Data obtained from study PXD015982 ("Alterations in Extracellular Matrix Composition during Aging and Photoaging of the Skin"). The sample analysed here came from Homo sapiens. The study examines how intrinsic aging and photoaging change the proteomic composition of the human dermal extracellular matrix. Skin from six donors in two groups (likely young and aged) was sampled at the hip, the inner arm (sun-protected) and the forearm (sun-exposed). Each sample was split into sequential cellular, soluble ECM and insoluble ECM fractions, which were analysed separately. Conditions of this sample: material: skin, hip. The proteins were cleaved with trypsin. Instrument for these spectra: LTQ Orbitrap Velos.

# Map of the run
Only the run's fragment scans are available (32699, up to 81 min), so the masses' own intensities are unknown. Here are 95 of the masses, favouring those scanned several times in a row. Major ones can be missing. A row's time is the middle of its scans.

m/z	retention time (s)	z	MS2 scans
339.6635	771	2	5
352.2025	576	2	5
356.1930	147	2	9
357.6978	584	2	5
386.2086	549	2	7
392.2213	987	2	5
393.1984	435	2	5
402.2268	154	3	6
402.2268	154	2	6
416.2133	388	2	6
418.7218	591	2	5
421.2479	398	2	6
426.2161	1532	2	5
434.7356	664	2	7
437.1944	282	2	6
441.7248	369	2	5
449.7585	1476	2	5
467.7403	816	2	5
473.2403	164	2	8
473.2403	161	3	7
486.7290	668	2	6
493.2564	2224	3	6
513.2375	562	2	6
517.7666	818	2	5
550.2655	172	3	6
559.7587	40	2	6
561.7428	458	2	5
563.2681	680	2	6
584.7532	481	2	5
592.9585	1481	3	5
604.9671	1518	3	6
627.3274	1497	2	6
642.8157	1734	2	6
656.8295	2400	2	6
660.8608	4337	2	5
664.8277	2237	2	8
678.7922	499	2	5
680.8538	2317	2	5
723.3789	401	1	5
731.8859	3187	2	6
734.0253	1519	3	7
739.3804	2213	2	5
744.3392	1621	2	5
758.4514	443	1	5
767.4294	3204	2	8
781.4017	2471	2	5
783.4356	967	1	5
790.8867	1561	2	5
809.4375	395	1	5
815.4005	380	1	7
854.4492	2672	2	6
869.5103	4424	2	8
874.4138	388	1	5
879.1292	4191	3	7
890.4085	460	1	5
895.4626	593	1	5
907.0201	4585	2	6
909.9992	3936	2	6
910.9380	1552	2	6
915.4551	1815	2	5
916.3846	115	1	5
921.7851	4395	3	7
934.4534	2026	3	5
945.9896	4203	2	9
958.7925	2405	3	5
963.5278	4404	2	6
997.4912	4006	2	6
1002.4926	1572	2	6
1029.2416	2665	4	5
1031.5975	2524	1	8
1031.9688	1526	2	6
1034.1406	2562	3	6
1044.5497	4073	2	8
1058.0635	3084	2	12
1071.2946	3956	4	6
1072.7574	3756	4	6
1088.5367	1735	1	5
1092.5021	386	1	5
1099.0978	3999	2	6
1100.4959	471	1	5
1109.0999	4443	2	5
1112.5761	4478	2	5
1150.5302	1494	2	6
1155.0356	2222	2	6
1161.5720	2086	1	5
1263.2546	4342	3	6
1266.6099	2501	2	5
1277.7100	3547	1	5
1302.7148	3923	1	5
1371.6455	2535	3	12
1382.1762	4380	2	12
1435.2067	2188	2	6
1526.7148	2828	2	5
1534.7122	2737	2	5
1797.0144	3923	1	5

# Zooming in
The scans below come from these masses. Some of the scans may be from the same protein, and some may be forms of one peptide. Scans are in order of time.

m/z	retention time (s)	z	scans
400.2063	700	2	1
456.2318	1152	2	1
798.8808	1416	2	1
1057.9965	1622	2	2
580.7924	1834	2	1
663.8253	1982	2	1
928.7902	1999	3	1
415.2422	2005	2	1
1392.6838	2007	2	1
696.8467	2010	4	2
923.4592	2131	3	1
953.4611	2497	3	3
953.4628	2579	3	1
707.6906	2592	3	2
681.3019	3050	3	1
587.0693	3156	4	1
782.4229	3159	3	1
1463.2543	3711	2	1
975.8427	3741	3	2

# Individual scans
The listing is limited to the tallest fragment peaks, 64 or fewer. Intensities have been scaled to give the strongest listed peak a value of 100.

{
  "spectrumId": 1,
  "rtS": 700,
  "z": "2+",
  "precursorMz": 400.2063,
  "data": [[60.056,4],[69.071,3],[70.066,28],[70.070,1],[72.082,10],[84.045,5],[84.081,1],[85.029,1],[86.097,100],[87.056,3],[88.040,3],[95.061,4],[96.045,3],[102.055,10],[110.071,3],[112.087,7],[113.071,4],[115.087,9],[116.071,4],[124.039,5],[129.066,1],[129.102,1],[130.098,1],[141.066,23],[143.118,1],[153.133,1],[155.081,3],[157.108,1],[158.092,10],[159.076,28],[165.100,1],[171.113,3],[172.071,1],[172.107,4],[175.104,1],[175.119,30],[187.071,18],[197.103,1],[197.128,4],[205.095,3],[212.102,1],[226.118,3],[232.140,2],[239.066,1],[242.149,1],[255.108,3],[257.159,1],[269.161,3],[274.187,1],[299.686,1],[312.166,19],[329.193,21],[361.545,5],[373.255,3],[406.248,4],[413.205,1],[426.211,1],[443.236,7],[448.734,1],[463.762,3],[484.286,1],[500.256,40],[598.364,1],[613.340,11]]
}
Fragment ions: y(1)+ +R at 175.119, y(2)+ +G at 232.140, y(3)+ +P at 329.193, y(4)+ +N at 443.236, y(5)+ +G at 500.256, y(6)+ +I at 613.340, b(2)+ +GE at 187.071, y(1)-H2O+ at 157.108, y(1)-NH3+ at 158.092, y(3)-NH3+ at 312.166, y(4)-NH3+ at 426.211, a(2)+ at 159.076, int(IG-CO) at 143.118, int(PG) at 155.081, int(IG) at 171.113, int(GN) at 172.071, int(NP) at 212.102, Imm-P at 70.066, Imm-E-H2O at 84.045, Imm-L/I at 86.097, Imm-N at 87.056, Imm-E at 102.055, Imm-R-NH3 at 112.087
Leading candidate: GEIGNPGR, 0.99
Source protein: Collagen alpha-2(I) chain (COL1A2, P08123)

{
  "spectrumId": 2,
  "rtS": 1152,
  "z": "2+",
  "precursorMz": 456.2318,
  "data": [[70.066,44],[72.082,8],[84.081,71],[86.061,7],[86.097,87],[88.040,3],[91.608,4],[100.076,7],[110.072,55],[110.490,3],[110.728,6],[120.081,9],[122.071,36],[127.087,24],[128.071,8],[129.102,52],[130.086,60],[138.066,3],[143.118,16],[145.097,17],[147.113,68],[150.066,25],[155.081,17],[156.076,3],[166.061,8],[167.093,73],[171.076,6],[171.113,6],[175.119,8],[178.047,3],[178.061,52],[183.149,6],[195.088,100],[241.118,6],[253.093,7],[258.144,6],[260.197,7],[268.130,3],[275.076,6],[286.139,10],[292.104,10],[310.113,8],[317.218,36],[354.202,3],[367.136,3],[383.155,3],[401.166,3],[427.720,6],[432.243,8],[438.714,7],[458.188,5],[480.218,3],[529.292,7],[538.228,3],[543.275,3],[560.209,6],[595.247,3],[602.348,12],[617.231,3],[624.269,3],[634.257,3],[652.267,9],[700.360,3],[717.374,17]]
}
Fragment ions: y(1)+ +K at 147.113, y(2)+ +L at 260.197, y(3)+ +G at 317.218, y(4)+ +D at 432.243, y(6)+ +GL at 602.348, y(7)+ +N(+0.98) at 717.374, y(8)++ +H at 427.720, b(2)+ +GH at 195.088, b(3)+ +N(+0.98) at 310.113, b(4)+ +G at 367.136, b(5)+ +L at 480.218, b(6)+ +D at 595.247, b(7)+ +G at 652.267, y(1)-H2O+ at 129.102, y(1)-NH3+ at 130.086, b(3)-H2O+ at 292.104, b(7)-H2O+ at 634.257, a(2)+ at 167.093, a(7)+ at 624.269, int(GL-CO) at 143.118, int(GL) at 171.113, int(HN(+0.98)) at 253.093, int(N(+0.98)GL) at 286.139, int(N(+0.98)GLD) at 401.166, Imm-K-NH3 at 84.081, Imm-L/I at 86.097, Imm-D at 88.040, Imm-H at 110.072
Leading candidate: GHN(+0.98)GLDGLK, 0.99
Source protein: Collagen alpha-2(I) chain (COL1A2, P08123)

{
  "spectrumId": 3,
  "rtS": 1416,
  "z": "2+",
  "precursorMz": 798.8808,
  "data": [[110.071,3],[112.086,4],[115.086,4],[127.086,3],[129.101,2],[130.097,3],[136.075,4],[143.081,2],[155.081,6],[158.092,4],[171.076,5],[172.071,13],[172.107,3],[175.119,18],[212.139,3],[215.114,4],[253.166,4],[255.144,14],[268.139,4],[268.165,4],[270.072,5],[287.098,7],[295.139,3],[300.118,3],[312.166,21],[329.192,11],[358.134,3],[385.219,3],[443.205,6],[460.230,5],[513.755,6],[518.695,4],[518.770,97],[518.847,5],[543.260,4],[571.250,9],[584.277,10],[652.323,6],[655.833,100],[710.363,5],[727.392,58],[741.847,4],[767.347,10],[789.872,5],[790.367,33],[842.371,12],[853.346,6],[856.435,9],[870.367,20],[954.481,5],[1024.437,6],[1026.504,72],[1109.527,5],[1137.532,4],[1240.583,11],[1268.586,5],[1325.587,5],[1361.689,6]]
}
Fragment ions: y(1)+ +R at 175.119, y(3)+ +GP at 329.192, y(4)+ +M at 460.230, y(7)+ +PGL at 727.392, y(8)+ +E at 856.435, y(10)+ +P(+15.99)G at 1026.504, y(10)++ at 513.755, y(13)++ +AGR at 655.833, y(15)++ +GD at 741.847, b(2)+ +NG at 172.071, b(3)+ +D at 287.098, b(4)+ +A at 358.134, b(6)+ +GR at 571.250, b(9)+ +P(+15.99)GE at 870.367, b(11)+ +PG at 1024.437, b(12)+ +L at 1137.532, b(13)+ +M at 1268.586, b(14)+ +G at 1325.587, y(1)-NH3+ at 158.092, y(2)-NH3+ at 255.144, y(3)-NH3+ at 312.166, y(4)-NH3+ at 443.205, y(7)-NH3+ at 710.363, b(3)-NH3+ at 270.072, b(9)-NH3+ at 853.346, a(6)+ at 543.260, a(9)+ at 842.371, a(12)+ at 1109.527, parent-H2O++ at 789.872, parent-NH3++ at 790.367, int(PG-CO) at 127.086, int(P(+15.99)G-CO) at 143.081, int(PG) at 155.081, int(P(+15.99)G) at 171.076, int(PGL) at 268.165, int(P(+15.99)GE) at 300.118, Imm-R-NH3 at 112.086
Leading candidate: NGDAGRP(+15.99)GEPGLMGPR, 0.99
Source protein: Collagen alpha-2(I) chain (COL1A2, P08123)

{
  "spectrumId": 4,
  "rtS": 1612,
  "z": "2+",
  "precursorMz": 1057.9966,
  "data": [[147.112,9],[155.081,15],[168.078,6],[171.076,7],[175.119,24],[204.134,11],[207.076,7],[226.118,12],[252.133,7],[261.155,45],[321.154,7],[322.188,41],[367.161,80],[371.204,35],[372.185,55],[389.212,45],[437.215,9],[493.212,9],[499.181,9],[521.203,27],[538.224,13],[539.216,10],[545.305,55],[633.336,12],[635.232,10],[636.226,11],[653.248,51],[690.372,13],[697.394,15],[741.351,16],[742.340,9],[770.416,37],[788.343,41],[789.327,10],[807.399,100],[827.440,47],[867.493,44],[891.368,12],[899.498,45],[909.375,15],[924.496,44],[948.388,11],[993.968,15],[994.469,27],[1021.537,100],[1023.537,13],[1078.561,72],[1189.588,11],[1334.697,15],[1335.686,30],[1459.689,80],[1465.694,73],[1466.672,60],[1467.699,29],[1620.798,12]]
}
Fragment ions: y(1)+ +K at 147.112, y(2)+ +G at 204.134, y(3)+ +G at 261.155, y(4)+ +Q at 389.212, y(6)+ +GV at 545.305, y(8)+ +PQ at 770.416, y(9)+ +G at 827.440, y(10)+ +P at 924.496, y(11)+ +P at 1021.537, y(12)+ +G at 1078.561, y(15)+ +GAQ at 1334.697, y(18)+ +GNN(+0.98) at 1620.798, y(22)++ at 993.968, b(3)+ +GAP at 226.118, b(11)+ at 909.375, y(4)-H2O+ at 371.204, y(4)-NH3+ at 372.185, y(13)-NH3+ at 1189.588, b(11)-H2O+ at 891.368, int(PGP) at 252.133, int(PGPD) at 367.161, int(PGPQG) at 437.215, int(PDGNN(+0.98)) at 499.181, int(PGPDGN) at 538.224, y(22)++ isotope at 994.469
Leading candidate: GAPGPDGNN(+0.98)GAQGPPGPQGVQGGK, 0.80 / GAPGPDGN(+0.98)NGAQGPPGPQGVQGGK, 0.15
These differ only in where the modification sits.
Source protein: Collagen alpha-2(I) chain (COL1A2, P08123)

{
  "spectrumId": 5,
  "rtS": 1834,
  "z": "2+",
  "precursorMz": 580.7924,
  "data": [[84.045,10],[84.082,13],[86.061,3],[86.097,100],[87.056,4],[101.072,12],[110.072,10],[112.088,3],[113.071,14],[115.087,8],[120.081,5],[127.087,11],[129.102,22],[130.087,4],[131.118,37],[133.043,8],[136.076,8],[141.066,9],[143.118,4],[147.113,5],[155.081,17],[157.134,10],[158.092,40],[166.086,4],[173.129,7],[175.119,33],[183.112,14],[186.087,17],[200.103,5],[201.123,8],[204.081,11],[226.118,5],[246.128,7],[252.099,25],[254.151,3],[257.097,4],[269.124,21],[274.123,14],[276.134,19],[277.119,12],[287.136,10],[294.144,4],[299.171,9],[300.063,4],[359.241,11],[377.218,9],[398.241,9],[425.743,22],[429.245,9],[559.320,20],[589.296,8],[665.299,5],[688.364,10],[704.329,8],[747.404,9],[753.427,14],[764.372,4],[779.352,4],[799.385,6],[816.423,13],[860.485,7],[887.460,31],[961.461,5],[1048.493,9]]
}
Fragment ions: y(1)+ +R at 175.119, y(3)+ +AL at 359.241, y(5)+ +AE at 559.320, y(6)+ +E at 688.364, y(7)+ +Q at 816.423, y(8)+ +A at 887.460, b(2)+ +LC(+57.02) at 274.123, y(1)-NH3+ at 158.092, a(2)+ at 246.128, Imm-E-H2O at 84.045, Imm-L/I at 86.097, Imm-Q at 101.072, Imm-R-NH3 at 112.088, Imm-C(cam) at 133.043
Leading candidate: LC(+57.02)AQEAEALR, 0.99
Source protein: Synemin (SYNM, O15061)

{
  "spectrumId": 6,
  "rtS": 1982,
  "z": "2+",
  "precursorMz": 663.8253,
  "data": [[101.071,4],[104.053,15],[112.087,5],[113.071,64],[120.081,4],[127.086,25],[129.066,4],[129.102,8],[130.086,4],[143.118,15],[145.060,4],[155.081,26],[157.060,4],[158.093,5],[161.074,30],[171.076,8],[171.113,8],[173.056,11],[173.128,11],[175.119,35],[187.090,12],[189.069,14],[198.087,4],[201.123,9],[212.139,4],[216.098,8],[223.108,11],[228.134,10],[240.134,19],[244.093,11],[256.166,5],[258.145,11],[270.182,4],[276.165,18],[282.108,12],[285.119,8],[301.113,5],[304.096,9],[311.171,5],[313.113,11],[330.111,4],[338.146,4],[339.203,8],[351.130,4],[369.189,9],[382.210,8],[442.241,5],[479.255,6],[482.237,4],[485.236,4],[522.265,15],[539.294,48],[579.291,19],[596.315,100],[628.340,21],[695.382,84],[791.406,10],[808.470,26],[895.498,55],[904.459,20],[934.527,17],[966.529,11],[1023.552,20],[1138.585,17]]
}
Fragment ions: y(1)+ +R at 175.119, y(4)+ +P(+15.99)GP at 442.241, y(5)+ +P at 539.294, y(6)+ +G at 596.315, y(7)+ +V at 695.382, y(8)+ +I at 808.470, y(9)+ +S at 895.498, y(10)+ +A at 966.529, y(11)+ +G at 1023.552, y(12)+ +D at 1138.585, b(2)+ +GM at 189.069, b(3)+ +D at 304.096, y(1)-NH3+ at 158.093, y(5)-NH3+ at 522.265, y(6)-NH3+ at 579.291, a(2)+ at 161.074, int(GA-CO) at 101.071, int(GP-CO) at 127.086, int(GA) at 129.066, int(DG-CO) at 145.060, int(GP) at 155.081, int(P(+15.99)G) at 171.076, int(DG) at 173.056, int(SI-CO) at 173.128, int(GAS-H2O) at 198.087, int(SI) at 201.123, int(GAS) at 216.098, int(DGA) at 244.093, int(IVG) at 270.182, Imm-M at 104.053, Imm-R-NH3 at 112.087
Leading candidate: GMDGASIVGPP(+15.99)GPR, 0.70 / another sequence or form, 0.30
Source protein: Collagen alpha-1(XV) chain (COL15A1, P39059), if the peptide is right

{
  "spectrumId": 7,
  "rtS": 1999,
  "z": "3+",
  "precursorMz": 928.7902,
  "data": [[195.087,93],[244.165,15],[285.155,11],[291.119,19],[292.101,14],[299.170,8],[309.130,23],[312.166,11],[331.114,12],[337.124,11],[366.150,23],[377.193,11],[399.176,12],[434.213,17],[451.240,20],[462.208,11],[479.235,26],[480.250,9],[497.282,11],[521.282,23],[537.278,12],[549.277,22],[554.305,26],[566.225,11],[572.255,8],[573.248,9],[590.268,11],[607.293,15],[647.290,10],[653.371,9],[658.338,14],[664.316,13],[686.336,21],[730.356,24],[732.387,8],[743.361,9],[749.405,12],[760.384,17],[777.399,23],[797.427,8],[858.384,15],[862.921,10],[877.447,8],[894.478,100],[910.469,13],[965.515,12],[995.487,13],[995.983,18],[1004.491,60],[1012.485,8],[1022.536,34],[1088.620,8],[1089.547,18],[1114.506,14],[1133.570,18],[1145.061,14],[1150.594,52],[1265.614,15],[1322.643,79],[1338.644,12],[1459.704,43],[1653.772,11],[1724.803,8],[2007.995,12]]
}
Fragment ions: y(5)+ at 497.282, y(6)+ +G at 554.305, y(7)+ +V at 653.371, y(9)+ +GS at 797.427, y(10)+ +P at 894.478, y(11)+ +A at 965.515, y(12)+ +G at 1022.536, y(13)+ +Q at 1150.594, y(14)+ +D at 1265.614, y(15)+ +G at 1322.643, y(16)+ +H at 1459.704, y(16)++ at 730.356, y(18)+ +GH at 1653.772, y(19)+ +A at 1724.803, y(19)++ at 862.921, y(22)++ +P(+15.99)GI at 1004.491, y(24)++ +GL at 1089.547, b(2)+ +GH at 195.087, b(3)+ +N at 309.130, b(4)+ +G at 366.150, b(5)+ +L at 479.235, b(6)+ +Q at 607.293, b(7)+ +G at 664.316, b(8)+ +L at 777.399, b(16)++ at 760.384, y(3)-NH3+ at 312.166, y(5)-NH3+ at 480.250, y(6)-NH3+ at 537.278, y(10)-NH3+ at 877.447, y(13)-NH3+ at 1133.570, y(22)-H2O++ at 995.487, y(22)-NH3++ at 995.983, y(25)-NH3++ at 1145.061, b(3)-H2O+ at 291.119, b(3)-NH3+ at 292.101, b(5)-NH3+ at 462.208, b(6)-NH3+ at 590.268, b(7)-NH3+ at 647.290, a(5)+ at 451.240, a(8)+ at 749.405, int(NGL) at 285.155, int(GLQ) at 299.170, int(P(+15.99)GIAGH) at 549.277
Leading candidate: GHNGLQGLP(+15.99)GIAGHHGDQGAPGSVGPAGPR, 0.70 / another sequence or form, 0.30
Source protein: Collagen alpha-2(I) chain (COL1A2, P08123), if the peptide is right

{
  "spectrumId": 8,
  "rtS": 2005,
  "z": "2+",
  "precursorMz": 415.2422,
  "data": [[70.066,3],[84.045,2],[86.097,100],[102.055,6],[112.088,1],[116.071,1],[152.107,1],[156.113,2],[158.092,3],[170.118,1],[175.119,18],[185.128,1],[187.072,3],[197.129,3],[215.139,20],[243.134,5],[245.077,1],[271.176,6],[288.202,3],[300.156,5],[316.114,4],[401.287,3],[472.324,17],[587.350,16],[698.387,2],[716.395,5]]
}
Fragment ions: y(1)+ +R at 175.119, y(2)+ +L at 288.202, y(3)+ +L at 401.287, y(4)+ +A at 472.324, y(5)+ +D at 587.350, y(6)+ +E at 716.395, b(2)+ +LE at 243.134, y(1)-NH3+ at 158.092, y(2)-NH3+ at 271.176, y(6)-H2O+ at 698.387, a(2)+ at 215.139, int(AL) at 185.128, int(DA) at 187.072, int(ED) at 245.077, int(DAL) at 300.156, int(EDA) at 316.114, Imm-E-H2O at 84.045, Imm-L/I at 86.097, Imm-E at 102.055, Imm-R-NH3 at 112.088
Leading candidate: LEDALLR, 0.99
Source protein: Synemin (SYNM, O15061)

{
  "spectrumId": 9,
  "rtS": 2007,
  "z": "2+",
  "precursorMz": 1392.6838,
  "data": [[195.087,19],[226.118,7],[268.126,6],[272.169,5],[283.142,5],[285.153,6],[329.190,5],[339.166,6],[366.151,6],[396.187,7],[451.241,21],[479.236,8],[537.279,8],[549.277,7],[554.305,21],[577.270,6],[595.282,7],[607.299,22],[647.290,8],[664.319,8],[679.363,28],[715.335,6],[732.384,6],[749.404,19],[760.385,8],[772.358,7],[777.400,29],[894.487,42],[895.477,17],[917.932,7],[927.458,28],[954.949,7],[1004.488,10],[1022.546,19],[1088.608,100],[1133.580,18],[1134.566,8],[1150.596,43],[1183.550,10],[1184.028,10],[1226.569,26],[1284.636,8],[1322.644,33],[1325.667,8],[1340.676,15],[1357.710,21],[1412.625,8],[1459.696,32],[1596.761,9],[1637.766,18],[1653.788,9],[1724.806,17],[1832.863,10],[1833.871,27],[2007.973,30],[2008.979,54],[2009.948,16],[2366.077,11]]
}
Fragment ions: y(2)+ +PR at 272.169, y(3)+ +G at 329.190, y(6)+ +GPA at 554.305, y(10)+ at 894.487, y(12)+ +GA at 1022.546, y(13)+ +Q at 1150.596, y(15)+ +GD at 1322.644, y(16)+ +H at 1459.696, y(17)+ +H at 1596.761, y(18)+ +G at 1653.788, y(19)+ +A at 1724.806, y(22)+ +P(+15.99)GI at 2007.973, y(22)++ at 1004.488, b(2)+ +GH at 195.087, b(4)+ +NG at 366.151, b(5)+ +L at 479.236, b(6)+ +Q at 607.299, b(7)+ +G at 664.319, b(8)+ +L at 777.400, b(14)+ at 1325.667, b(16)++ +HG at 760.385, y(6)-NH3+ at 537.279, y(13)-NH3+ at 1133.580, b(7)-NH3+ at 647.290, a(5)+ at 451.241, a(8)+ at 749.404, int(GAP) at 226.118, int(GAPG) at 283.142, int(NGL) at 285.153, int(P(+15.99)GIAGH) at 549.277, y(22)+ isotope at 2008.979
Leading candidate: GHNGLQGLP(+15.99)GIAGHHGDQGAPGSVGPAGPR, 0.70 / another sequence or form, 0.30
Source protein: Collagen alpha-2(I) chain (COL1A2, P08123), if the peptide is right

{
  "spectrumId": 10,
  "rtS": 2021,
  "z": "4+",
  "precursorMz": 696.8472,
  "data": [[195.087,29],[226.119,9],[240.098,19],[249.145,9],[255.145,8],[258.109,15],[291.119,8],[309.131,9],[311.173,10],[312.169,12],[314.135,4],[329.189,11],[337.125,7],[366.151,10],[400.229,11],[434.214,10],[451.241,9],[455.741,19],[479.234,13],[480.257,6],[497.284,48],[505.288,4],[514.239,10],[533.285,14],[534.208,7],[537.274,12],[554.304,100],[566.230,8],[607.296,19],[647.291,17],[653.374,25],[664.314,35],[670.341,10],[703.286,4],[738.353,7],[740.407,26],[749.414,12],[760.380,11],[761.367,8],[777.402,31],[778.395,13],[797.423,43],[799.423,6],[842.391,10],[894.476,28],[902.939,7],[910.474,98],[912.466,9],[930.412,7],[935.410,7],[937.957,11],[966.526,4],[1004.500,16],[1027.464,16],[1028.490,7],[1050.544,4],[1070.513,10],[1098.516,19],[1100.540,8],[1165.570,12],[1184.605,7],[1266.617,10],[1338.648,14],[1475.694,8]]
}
Fragment ions: y(3)+ +GPR at 329.189, y(4)+ +A at 400.229, y(5)+ +P at 497.284, y(5)++ at 249.145, y(6)+ +G at 554.304, y(7)+ +V at 653.374, y(8)+ +S at 740.407, y(9)+ +G at 797.423, y(10)+ +P(+15.99) at 910.474, y(10)++ at 455.741, y(15)+ at 1338.648, y(16)+ +H at 1475.694, y(16)++ at 738.353, y(22)++ at 1004.500, b(2)+ +GH at 195.087, b(3)+ +N at 309.131, b(4)+ +G at 366.151, b(5)+ +L at 479.234, b(6)+ +Q at 607.296, b(7)+ +G at 664.314, b(8)+ +L at 777.402, b(20)++ at 937.957, y(2)-NH3+ at 255.145, y(3)-NH3+ at 312.169, y(5)-NH3+ at 480.257, y(6)-NH3+ at 537.274, b(3)-H2O+ at 291.119, b(7)-NH3+ at 647.291, b(8)-NH3+ at 760.380, a(5)+ at 451.241, int(GPA) at 226.119, int(P(+15.99)GS-H2O) at 240.098, int(P(+15.99)GS) at 258.109, int(PGIAGH) at 533.285
Leading candidate: GHNGLQGLPGIAGHHGDQGAP(+15.99)GSVGPAGPR, 0.90
Source protein: Collagen alpha-2(I) chain (COL1A2, P08123)

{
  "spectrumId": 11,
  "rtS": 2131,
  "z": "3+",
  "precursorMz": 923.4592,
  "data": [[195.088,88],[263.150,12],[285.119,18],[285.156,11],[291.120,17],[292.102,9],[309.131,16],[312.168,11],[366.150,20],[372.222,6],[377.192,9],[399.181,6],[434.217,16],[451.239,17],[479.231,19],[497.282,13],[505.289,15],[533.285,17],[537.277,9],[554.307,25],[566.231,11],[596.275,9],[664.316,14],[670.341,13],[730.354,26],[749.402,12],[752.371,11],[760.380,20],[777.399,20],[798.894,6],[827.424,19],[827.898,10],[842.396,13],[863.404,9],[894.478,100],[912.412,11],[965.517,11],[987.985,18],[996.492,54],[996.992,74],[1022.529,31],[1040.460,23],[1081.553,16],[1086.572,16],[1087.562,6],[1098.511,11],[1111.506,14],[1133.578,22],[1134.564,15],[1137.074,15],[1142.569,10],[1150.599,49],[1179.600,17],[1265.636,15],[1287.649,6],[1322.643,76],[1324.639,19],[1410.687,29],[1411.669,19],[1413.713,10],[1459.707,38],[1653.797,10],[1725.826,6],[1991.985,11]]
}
Compared with scan 10, the neutral mass is about 16.00 Da lighter. Recurring here: that scan's b(2)+, b(3)+, b(4)+, b(5)+, b(7)+, b(8)+, y(5)+ and y(6)+. Shifted by that mass, divided by the ion's charge: scan 10's y(10)+ to 894.478, y(15)+ to 1322.643, y(16)+ to 1459.707, y(16)++ to 730.354, y(22)++ to 996.492.
Fragment ions: y(5)+ at 497.282, y(6)+ +G at 554.307, y(10)+ at 894.478, y(11)+ +A at 965.517, y(12)+ +G at 1022.529, y(13)+ +Q at 1150.599, y(14)+ +D at 1265.636, y(15)+ +G at 1322.643, y(16)+ +H at 1459.707, y(16)++ at 730.354, y(17)++ +H at 798.894, y(18)+ +G at 1653.797, y(22)+ at 1991.985, y(22)++ at 996.492, y(24)++ +GL at 1081.553, y(28)++ at 1287.649, b(2)+ +GH at 195.088, b(3)+ +N at 309.131, b(4)+ +G at 366.150, b(5)+ +L at 479.231, b(7)+ +QG at 664.316, b(8)+ +L at 777.399, b(16)++ at 752.371, y(3)-NH3+ at 312.168, y(6)-NH3+ at 537.277, y(13)-NH3+ at 1133.578, y(22)-NH3++ at 987.985, y(25)-NH3++ at 1137.074, b(3)-H2O+ at 291.120, b(3)-NH3+ at 292.102, b(8)-NH3+ at 760.380, a(5)+ at 451.239, a(8)+ at 749.402, int(NGL) at 285.156, int(PGIAGH) at 533.285, y(22)++ isotope at 996.992
Leading candidate: GHNGLQGLPGIAGHHGDQGAPGSVGPAGPR, 0.99
Source protein: Collagen alpha-2(I) chain (COL1A2, P08123)

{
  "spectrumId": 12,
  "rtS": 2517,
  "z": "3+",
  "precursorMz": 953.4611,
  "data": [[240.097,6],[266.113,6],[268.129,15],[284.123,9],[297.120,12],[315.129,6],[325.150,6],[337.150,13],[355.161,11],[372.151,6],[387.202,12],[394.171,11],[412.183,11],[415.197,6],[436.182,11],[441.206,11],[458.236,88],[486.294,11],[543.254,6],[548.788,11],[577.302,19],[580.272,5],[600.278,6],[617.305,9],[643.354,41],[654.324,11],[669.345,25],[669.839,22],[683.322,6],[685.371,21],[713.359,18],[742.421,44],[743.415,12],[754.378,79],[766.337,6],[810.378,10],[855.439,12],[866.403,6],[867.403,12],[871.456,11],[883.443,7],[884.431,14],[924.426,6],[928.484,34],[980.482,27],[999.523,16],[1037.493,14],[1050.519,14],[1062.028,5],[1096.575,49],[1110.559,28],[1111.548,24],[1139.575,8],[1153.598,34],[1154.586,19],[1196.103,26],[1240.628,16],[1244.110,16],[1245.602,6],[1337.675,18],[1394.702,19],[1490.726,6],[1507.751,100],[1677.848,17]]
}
Fragment ions: y(4)+ at 458.236, y(6)+ +GK at 643.354, y(7)+ +V at 742.421, y(8)+ +E at 871.456, y(9)+ +G at 928.484, y(10)+ +A at 999.523, y(11)+ +P at 1096.575, y(11)++ at 548.788, y(12)+ +G at 1153.598, y(12)++ at 577.302, y(13)+ +S at 1240.628, y(14)+ +P at 1337.675, y(14)++ at 669.345, y(15)+ +G at 1394.702, y(16)+ +P(+15.99) at 1507.751, y(16)++ at 754.378, y(18)+ +GL at 1677.848, y(22)++ at 1062.028, y(23)++ +P at 1110.559, y(26)++ +PP(+15.99)G at 1244.110, b(3)+ +GEQ at 315.129, b(4)+ +G at 372.151, y(4)-NH3+ at 441.206, y(16)-NH3+ at 1490.726, b(3)-H2O+ at 297.120, int(PGE-H2O) at 266.113, int(GPP(+15.99)) at 268.129, int(PGE) at 284.123, int(GPP(+15.99)G) at 325.150, int(P(+15.99)GPS) at 355.161, int(EQGP) at 412.183, int(PP(+15.99)GF) at 415.197, int(PP(+15.99)GFQ) at 543.254, int(PP(+15.99)GFQG) at 600.278
Leading candidate: GEQGPP(+15.99)GPP(+15.99)GFQGLP(+15.99)GPSGPAGEVGKPGER, 0.70 / another sequence or form, 0.30
Source protein: Collagen alpha-2(I) chain (COL1A2, P08123), if the peptide is right

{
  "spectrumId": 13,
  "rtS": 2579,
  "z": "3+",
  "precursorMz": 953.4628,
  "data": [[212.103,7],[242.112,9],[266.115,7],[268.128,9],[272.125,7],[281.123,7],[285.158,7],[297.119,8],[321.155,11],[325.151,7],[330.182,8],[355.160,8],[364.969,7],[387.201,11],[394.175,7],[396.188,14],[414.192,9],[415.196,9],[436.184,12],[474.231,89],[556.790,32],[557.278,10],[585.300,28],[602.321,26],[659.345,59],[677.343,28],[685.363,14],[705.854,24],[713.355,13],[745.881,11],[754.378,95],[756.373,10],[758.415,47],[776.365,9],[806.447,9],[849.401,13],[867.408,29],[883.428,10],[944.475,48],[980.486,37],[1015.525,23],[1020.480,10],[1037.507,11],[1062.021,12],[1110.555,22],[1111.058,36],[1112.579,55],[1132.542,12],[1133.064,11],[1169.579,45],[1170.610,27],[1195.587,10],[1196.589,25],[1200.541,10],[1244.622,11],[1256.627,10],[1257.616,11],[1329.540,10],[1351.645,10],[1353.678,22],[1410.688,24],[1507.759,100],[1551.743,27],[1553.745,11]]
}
Fragment ions: y(4)+ at 474.231, y(5)+ +K at 602.321, y(6)+ +G at 659.345, y(6)++ at 330.182, y(7)+ +V at 758.415, y(9)+ +GE at 944.475, y(10)+ +A at 1015.525, y(11)+ +P at 1112.579, y(11)++ at 556.790, y(12)+ +G at 1169.579, y(12)++ at 585.300, y(13)+ +S at 1256.627, y(14)+ +P at 1353.678, y(14)++ at 677.343, y(15)+ +G at 1410.688, y(15)++ at 705.854, y(16)+ +P at 1507.759, y(16)++ at 754.378, y(22)++ at 1062.021, y(23)++ +P at 1110.555, y(25)++ +P(+15.99)G at 1195.587, b(14)+ at 1351.645, b(3)-H2O+ at 297.119, int(GPS) at 242.112, int(GPP(+15.99)) at 268.128, int(GPP(+15.99)G) at 325.151, int(PAGE) at 355.160, int(QGPP(+15.99)) at 396.188, int(PP(+15.99)GF) at 415.196, y(23)++ isotope at 1111.058
Leading candidate: GEQGPP(+15.99)GPP(+15.99)GFQGLPGPSGPAGEVGKP(+15.99)GER, 0.70 / another sequence or form, 0.30
Source protein: Collagen alpha-2(I) chain (COL1A2, P08123), if the peptide is right

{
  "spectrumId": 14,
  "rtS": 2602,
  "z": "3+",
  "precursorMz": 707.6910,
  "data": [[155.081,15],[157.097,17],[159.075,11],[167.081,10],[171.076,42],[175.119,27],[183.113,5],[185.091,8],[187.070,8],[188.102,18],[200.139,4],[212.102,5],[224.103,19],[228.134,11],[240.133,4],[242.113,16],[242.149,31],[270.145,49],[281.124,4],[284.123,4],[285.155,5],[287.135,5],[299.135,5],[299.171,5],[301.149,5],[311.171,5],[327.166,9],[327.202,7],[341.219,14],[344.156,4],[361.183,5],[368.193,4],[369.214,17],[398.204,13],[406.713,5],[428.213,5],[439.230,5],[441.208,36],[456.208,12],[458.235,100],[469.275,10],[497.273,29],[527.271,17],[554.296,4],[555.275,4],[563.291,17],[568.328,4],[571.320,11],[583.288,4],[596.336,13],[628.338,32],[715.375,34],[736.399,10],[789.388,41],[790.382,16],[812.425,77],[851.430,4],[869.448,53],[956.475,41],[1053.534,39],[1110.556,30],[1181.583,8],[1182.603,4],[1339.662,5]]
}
Fragment ions: y(1)+ +R at 175.119, y(3)+ +GE at 361.183, y(4)+ +P at 458.235, y(5)+ +L at 571.320, y(6)+ +G at 628.338, y(7)+ +S at 715.375, y(8)+ +P at 812.425, y(8)++ at 406.713, y(9)+ +G at 869.448, y(10)+ +S at 956.475, y(11)+ +P at 1053.534, y(11)++ at 527.271, y(12)+ +G at 1110.556, y(13)+ +A at 1181.583, y(15)+ +GT at 1339.662, b(2)+ +GE at 187.070, b(5)+ +P(+15.99)GV at 456.208, b(6)+ +V at 555.275, y(2)-NH3+ at 287.135, y(3)-NH3+ at 344.156, y(4)-NH3+ at 441.208, y(5)-NH3+ at 554.296, y(8)-NH3++ at 398.204, y(9)-H2O+ at 851.430, a(2)+ at 159.075, a(5)+ at 428.213, int(GP) at 155.081, int(GV) at 157.097, int(PS-H2O) at 167.081, int(P(+15.99)G) at 171.076, int(PS) at 185.091, int(GPS-H2O) at 224.103, int(VGA) at 228.134, int(GPS) at 242.113, int(P(+15.99)GV) at 270.145, int(PGE) at 284.123, int(GAVG) at 285.155, int(GPSG) at 299.135, int(TAGP) at 327.166, int(VVGA) at 327.202, int(P(+15.99)GVV) at 369.214, int(P(+15.99)GVVGA) at 497.273
Leading candidate: GEP(+15.99)GVVGAVGTAGPSGPSGLPGER, 0.65 / another sequence or form, 0.35
Source protein: Collagen alpha-2(I) chain (COL1A2, P08123), if the peptide is right

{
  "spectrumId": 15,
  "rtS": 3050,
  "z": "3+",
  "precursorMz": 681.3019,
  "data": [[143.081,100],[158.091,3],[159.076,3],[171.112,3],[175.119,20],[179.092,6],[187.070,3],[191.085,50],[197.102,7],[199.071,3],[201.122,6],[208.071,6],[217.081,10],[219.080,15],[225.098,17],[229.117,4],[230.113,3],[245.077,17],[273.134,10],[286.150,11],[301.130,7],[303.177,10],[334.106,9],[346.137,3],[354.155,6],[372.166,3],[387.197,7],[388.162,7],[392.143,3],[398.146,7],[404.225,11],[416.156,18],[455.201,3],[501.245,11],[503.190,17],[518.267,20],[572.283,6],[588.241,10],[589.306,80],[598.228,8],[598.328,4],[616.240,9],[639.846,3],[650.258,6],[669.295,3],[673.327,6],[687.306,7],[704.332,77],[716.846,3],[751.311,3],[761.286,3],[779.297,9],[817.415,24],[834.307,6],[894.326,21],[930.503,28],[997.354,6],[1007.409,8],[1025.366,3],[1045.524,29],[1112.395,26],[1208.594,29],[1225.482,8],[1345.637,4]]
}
Fragment ions: y(1)+ +R at 175.119, y(2)+ +Q at 303.177, y(3)+ +T at 404.225, y(4)+ +N at 518.267, y(5)+ +A at 589.306, y(6)+ +D at 704.332, y(7)+ +L at 817.415, y(8)+ +L at 930.503, y(9)+ +D at 1045.524, y(10)+ +Y at 1208.594, y(11)+ +H at 1345.637, y(11)++ at 673.327, y(12)++ +S at 716.846, b(2)+ +SM at 219.080, b(3)+ +D at 334.106, b(7)+ at 834.307, b(9)+ +YD at 1112.395, b(10)+ +L at 1225.482, y(1)-NH3+ at 158.091, y(2)-NH3+ at 286.150, y(3)-NH3+ at 387.197, y(4)-NH3+ at 501.245, y(5)-NH3+ at 572.283, y(6)-NH3+ at 687.306, a(2)+ at 191.085, int(DA-CO) at 159.076, int(DA) at 187.070, int(SH-CO) at 197.102, int(DL-CO) at 201.122, int(DE-CO) at 217.081, int(SH) at 225.098, int(DL) at 229.117, int(TQ) at 230.113, int(DE) at 245.077, int(HY-CO) at 273.134, int(HY) at 301.130, int(FSH-H2O) at 354.155, int(FSH) at 372.166, int(SHY) at 388.162, int(DEF) at 392.143, int(HYD) at 416.156, int(SHYD) at 503.190
Leading candidate: SMDEFSHYDLLDANTQR, 0.99
Source protein: Protein-lysine 6-oxidase (LOX, P28300)

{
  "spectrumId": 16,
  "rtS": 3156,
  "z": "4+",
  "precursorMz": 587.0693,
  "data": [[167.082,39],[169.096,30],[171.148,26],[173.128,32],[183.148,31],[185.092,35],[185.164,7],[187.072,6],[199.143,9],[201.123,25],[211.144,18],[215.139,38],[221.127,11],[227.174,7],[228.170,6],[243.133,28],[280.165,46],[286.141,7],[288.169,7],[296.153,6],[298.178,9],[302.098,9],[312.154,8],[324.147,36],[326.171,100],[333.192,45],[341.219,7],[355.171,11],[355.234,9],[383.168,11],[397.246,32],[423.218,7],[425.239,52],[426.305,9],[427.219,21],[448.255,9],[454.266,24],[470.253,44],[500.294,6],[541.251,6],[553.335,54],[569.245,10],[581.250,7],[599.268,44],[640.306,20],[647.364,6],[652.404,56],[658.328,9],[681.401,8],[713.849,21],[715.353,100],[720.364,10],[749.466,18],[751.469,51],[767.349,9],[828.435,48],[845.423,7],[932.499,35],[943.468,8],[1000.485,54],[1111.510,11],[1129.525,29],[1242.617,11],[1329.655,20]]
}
Fragment ions: y(2)+ +WK at 333.192, y(3)+ +H at 470.253, y(5)+ +ST at 658.328, y(6)+ +G at 715.353, y(7)+ +L at 828.435, y(8)+ +D at 943.468, y(9)+ +G at 1000.485, y(10)+ +E at 1129.525, y(11)+ +L at 1242.617, y(12)+ +S at 1329.655, y(13)++ +P at 713.849, b(2)+ +VV at 199.143, b(6)+ at 652.404, b(7)+ +V at 751.469, y(10)-H2O+ at 1111.510, b(10)-NH3++ at 500.294, a(2)+ at 171.148, int(PSL-H2O) at 280.165, int(GDL) at 286.141, int(PSL) at 298.178, int(EGD) at 302.098, int(DVP) at 312.154, int(PLD) at 326.171, int(GSTH) at 383.168, int(PLDV) at 425.239, int(PSLE) at 427.219, int(KPLD) at 454.266, int(PSLEGD) at 599.268
Leading candidate: VVKPLDVPAPSLEGDLGSTHWK, 0.99
Source protein: Synemin (SYNM, O15061)

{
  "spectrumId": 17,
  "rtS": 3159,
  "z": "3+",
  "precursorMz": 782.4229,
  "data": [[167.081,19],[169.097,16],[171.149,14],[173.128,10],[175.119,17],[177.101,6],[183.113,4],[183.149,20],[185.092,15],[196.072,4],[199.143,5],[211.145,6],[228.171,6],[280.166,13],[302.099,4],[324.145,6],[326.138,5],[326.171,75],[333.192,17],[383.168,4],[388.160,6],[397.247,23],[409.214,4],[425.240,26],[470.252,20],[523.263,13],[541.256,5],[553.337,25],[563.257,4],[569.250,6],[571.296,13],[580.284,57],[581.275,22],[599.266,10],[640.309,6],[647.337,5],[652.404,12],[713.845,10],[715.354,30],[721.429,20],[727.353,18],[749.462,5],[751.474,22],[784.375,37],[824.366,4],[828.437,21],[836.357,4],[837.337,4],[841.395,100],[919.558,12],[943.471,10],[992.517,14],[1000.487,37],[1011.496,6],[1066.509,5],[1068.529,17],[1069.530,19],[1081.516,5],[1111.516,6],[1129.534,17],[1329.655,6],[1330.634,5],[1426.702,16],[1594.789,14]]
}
The same neutral mass as scan 16, in a different charge state and at about the same time. The peaks in common include scan 16's y(3)+, y(6)+, y(7)+, y(8)+, y(9)+, y(10)+, y(12)+ and y(13)++.
Fragment ions: y(2)+ +WK at 333.192, y(3)+ +H at 470.252, y(4)+ +T at 571.296, y(6)+ +GS at 715.354, y(7)+ +L at 828.437, y(8)+ +D at 943.471, y(9)+ +G at 1000.487, y(10)+ +E at 1129.534, y(12)+ +SL at 1329.655, y(13)+ +P at 1426.702, y(13)++ at 713.845, y(15)+ +PA at 1594.789, b(2)+ +VV at 199.143, b(6)+ at 652.404, b(7)+ +V at 751.474, b(9)+ +PA at 919.558, y(10)-H2O+ at 1111.516, a(2)+ at 171.149, int(EGD) at 302.099, int(PLD) at 326.171, int(GSTH) at 383.168, int(PLDV) at 425.240, int(PSLEGD) at 599.266
Leading candidate: VVKPLDVPAPSLEGDLGSTHWK, 0.99
Source protein: Synemin (SYNM, O15061)

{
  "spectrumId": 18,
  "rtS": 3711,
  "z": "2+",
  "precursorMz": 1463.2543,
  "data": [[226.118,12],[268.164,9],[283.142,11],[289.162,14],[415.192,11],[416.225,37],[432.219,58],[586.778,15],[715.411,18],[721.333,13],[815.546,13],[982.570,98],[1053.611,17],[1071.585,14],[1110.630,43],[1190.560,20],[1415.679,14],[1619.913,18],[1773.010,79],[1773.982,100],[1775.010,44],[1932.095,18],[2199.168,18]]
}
Fragment ions: y(4)+ at 432.219, y(7)+ +LGL at 715.411, y(10)+ +PGI at 982.570, y(11)+ +A at 1053.611, y(12)+ +G at 1110.630, y(19)+ at 1773.010, y(4)-NH3+ at 415.192, int(PQ) at 226.118, int(PGI) at 268.164, int(GPQ) at 283.142
Leading candidate: GPSGEAGTAGPP(+15.99)GTPGPQGLLGAPGILGLP(+15.99)GSR, 0.35 / another sequence or form, 0.65
Source protein: Collagen alpha-2(I) chain (COL1A2, P08123), if the peptide is right

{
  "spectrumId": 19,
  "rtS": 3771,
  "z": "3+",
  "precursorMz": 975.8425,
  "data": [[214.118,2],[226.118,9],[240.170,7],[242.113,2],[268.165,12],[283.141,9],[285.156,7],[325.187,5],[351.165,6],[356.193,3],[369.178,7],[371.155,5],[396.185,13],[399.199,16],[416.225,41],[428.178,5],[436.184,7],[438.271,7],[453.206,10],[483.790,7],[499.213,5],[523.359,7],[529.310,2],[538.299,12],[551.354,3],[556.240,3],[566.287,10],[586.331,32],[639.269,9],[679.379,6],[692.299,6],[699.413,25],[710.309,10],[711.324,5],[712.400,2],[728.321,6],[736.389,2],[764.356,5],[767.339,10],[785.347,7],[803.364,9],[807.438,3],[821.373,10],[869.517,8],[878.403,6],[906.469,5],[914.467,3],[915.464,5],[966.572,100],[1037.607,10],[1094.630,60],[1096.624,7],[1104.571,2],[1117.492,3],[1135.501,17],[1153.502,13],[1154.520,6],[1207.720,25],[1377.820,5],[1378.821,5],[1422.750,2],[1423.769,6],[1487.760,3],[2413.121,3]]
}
Fragment ions: y(4)+ at 416.225, y(5)+ +L at 529.310, y(6)+ +G at 586.331, y(7)+ +L at 699.413, y(9)+ +GI at 869.517, y(10)+ +P at 966.572, y(10)++ at 483.790, y(11)+ +A at 1037.607, y(12)+ +G at 1094.630, y(13)+ +L at 1207.720, y(15)+ +GL at 1377.820, b(3)+ +GPS at 242.113, b(5)+ +GE at 428.178, b(6)+ +A at 499.213, b(7)+ +G at 556.240, b(9)+ +TA at 728.321, b(10)+ +G at 785.347, b(14)+ at 1153.502, y(4)-NH3+ at 399.199, y(6)-NH3++ at 285.156, b(8)-H2O+ at 639.269, b(9)-H2O+ at 710.309, b(10)-H2O+ at 767.339, b(14)-H2O+ at 1135.501, a(3)+ at 214.118, int(PQ) at 226.118, int(PGI) at 268.165, int(GPQ) at 283.141, int(GLPG) at 325.187, int(PP(+15.99)GT) at 369.178, int(PSGE) at 371.155, int(P(+15.99)GPQ) at 396.185, int(PGILG) at 438.271, int(P(+15.99)GPQG) at 453.206, int(PGILGL) at 551.354, y(15)+ isotope at 1378.821
Leading candidate: GPSGEAGTAGPP(+15.99)GTP(+15.99)GPQGLLGAPGILGLPGSR, 0.65 / another sequence or form, 0.35
Source protein: Collagen alpha-2(I) chain (COL1A2, P08123), if the peptide is right

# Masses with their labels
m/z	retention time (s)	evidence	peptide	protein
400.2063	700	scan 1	GEIGNPGR	COL1A2
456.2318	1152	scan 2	GHN(+0.98)GLDGLK	COL1A2
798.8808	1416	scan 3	NGDAGRP(+15.99)GEPGLMGPR	COL1A2
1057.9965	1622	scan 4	GAPGPDGNN(+0.98)GAQGPPGPQGVQGGK (site uncertain)	COL1A2
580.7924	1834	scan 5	LC(+57.02)AQEAEALR	SYNM
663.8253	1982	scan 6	GMDGASIVGPP(+15.99)GPR (uncertain)	COL15A1, if the peptide is right
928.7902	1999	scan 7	GHNGLQGLP(+15.99)GIAGHHGDQGAPGSVGPAGPR (uncertain)	COL1A2, if the peptide is right
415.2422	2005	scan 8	LEDALLR	SYNM
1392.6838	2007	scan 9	GHNGLQGLP(+15.99)GIAGHHGDQGAPGSVGPAGPR (uncertain)	COL1A2, if the peptide is right
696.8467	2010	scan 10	GHNGLQGLPGIAGHHGDQGAP(+15.99)GSVGPAGPR	COL1A2
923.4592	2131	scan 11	GHNGLQGLPGIAGHHGDQGAPGSVGPAGPR	COL1A2
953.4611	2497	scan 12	GEQGPP(+15.99)GPP(+15.99)GFQGLP(+15.99)GPSGPAGEVGKPGER (uncertain)	COL1A2, if the peptide is right
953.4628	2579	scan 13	GEQGPP(+15.99)GPP(+15.99)GFQGLPGPSGPAGEVGKP(+15.99)GER (uncertain)	COL1A2, if the peptide is right
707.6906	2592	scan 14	GEP(+15.99)GVVGAVGTAGPSGPSGLPGER (uncertain)	COL1A2, if the peptide is right
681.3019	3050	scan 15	SMDEFSHYDLLDANTQR	LOX
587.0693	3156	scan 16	VVKPLDVPAPSLEGDLGSTHWK	SYNM
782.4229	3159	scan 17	VVKPLDVPAPSLEGDLGSTHWK	SYNM
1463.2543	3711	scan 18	GPSGEAGTAGPP(+15.99)GTPGPQGLLGAPGILGLP(+15.99)GSR (only a guess)	COL1A2, if the peptide is right
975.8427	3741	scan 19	GPSGEAGTAGPP(+15.99)GTP(+15.99)GPQGLLGAPGILGLPGSR (uncertain)	COL1A2, if the peptide is right

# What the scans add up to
- Scans 1, 2, 3, 4, 10 and 11: 5 peptides of Collagen alpha-2(I) chain (COL1A2, P08123). These scans cover residues 181-189, 435-450, 520-543, 664-671 and 1024-1053 of its 1366 residues. Scans 7, 9, 12, 13, 14, 18 and 19 may belong here too.
- Scans 5, 8, 16 and 17: 3 peptides of Synemin (SYNM, O15061). These scans cover residues 229-238, 251-257 and 887-908 of its 1565 residues.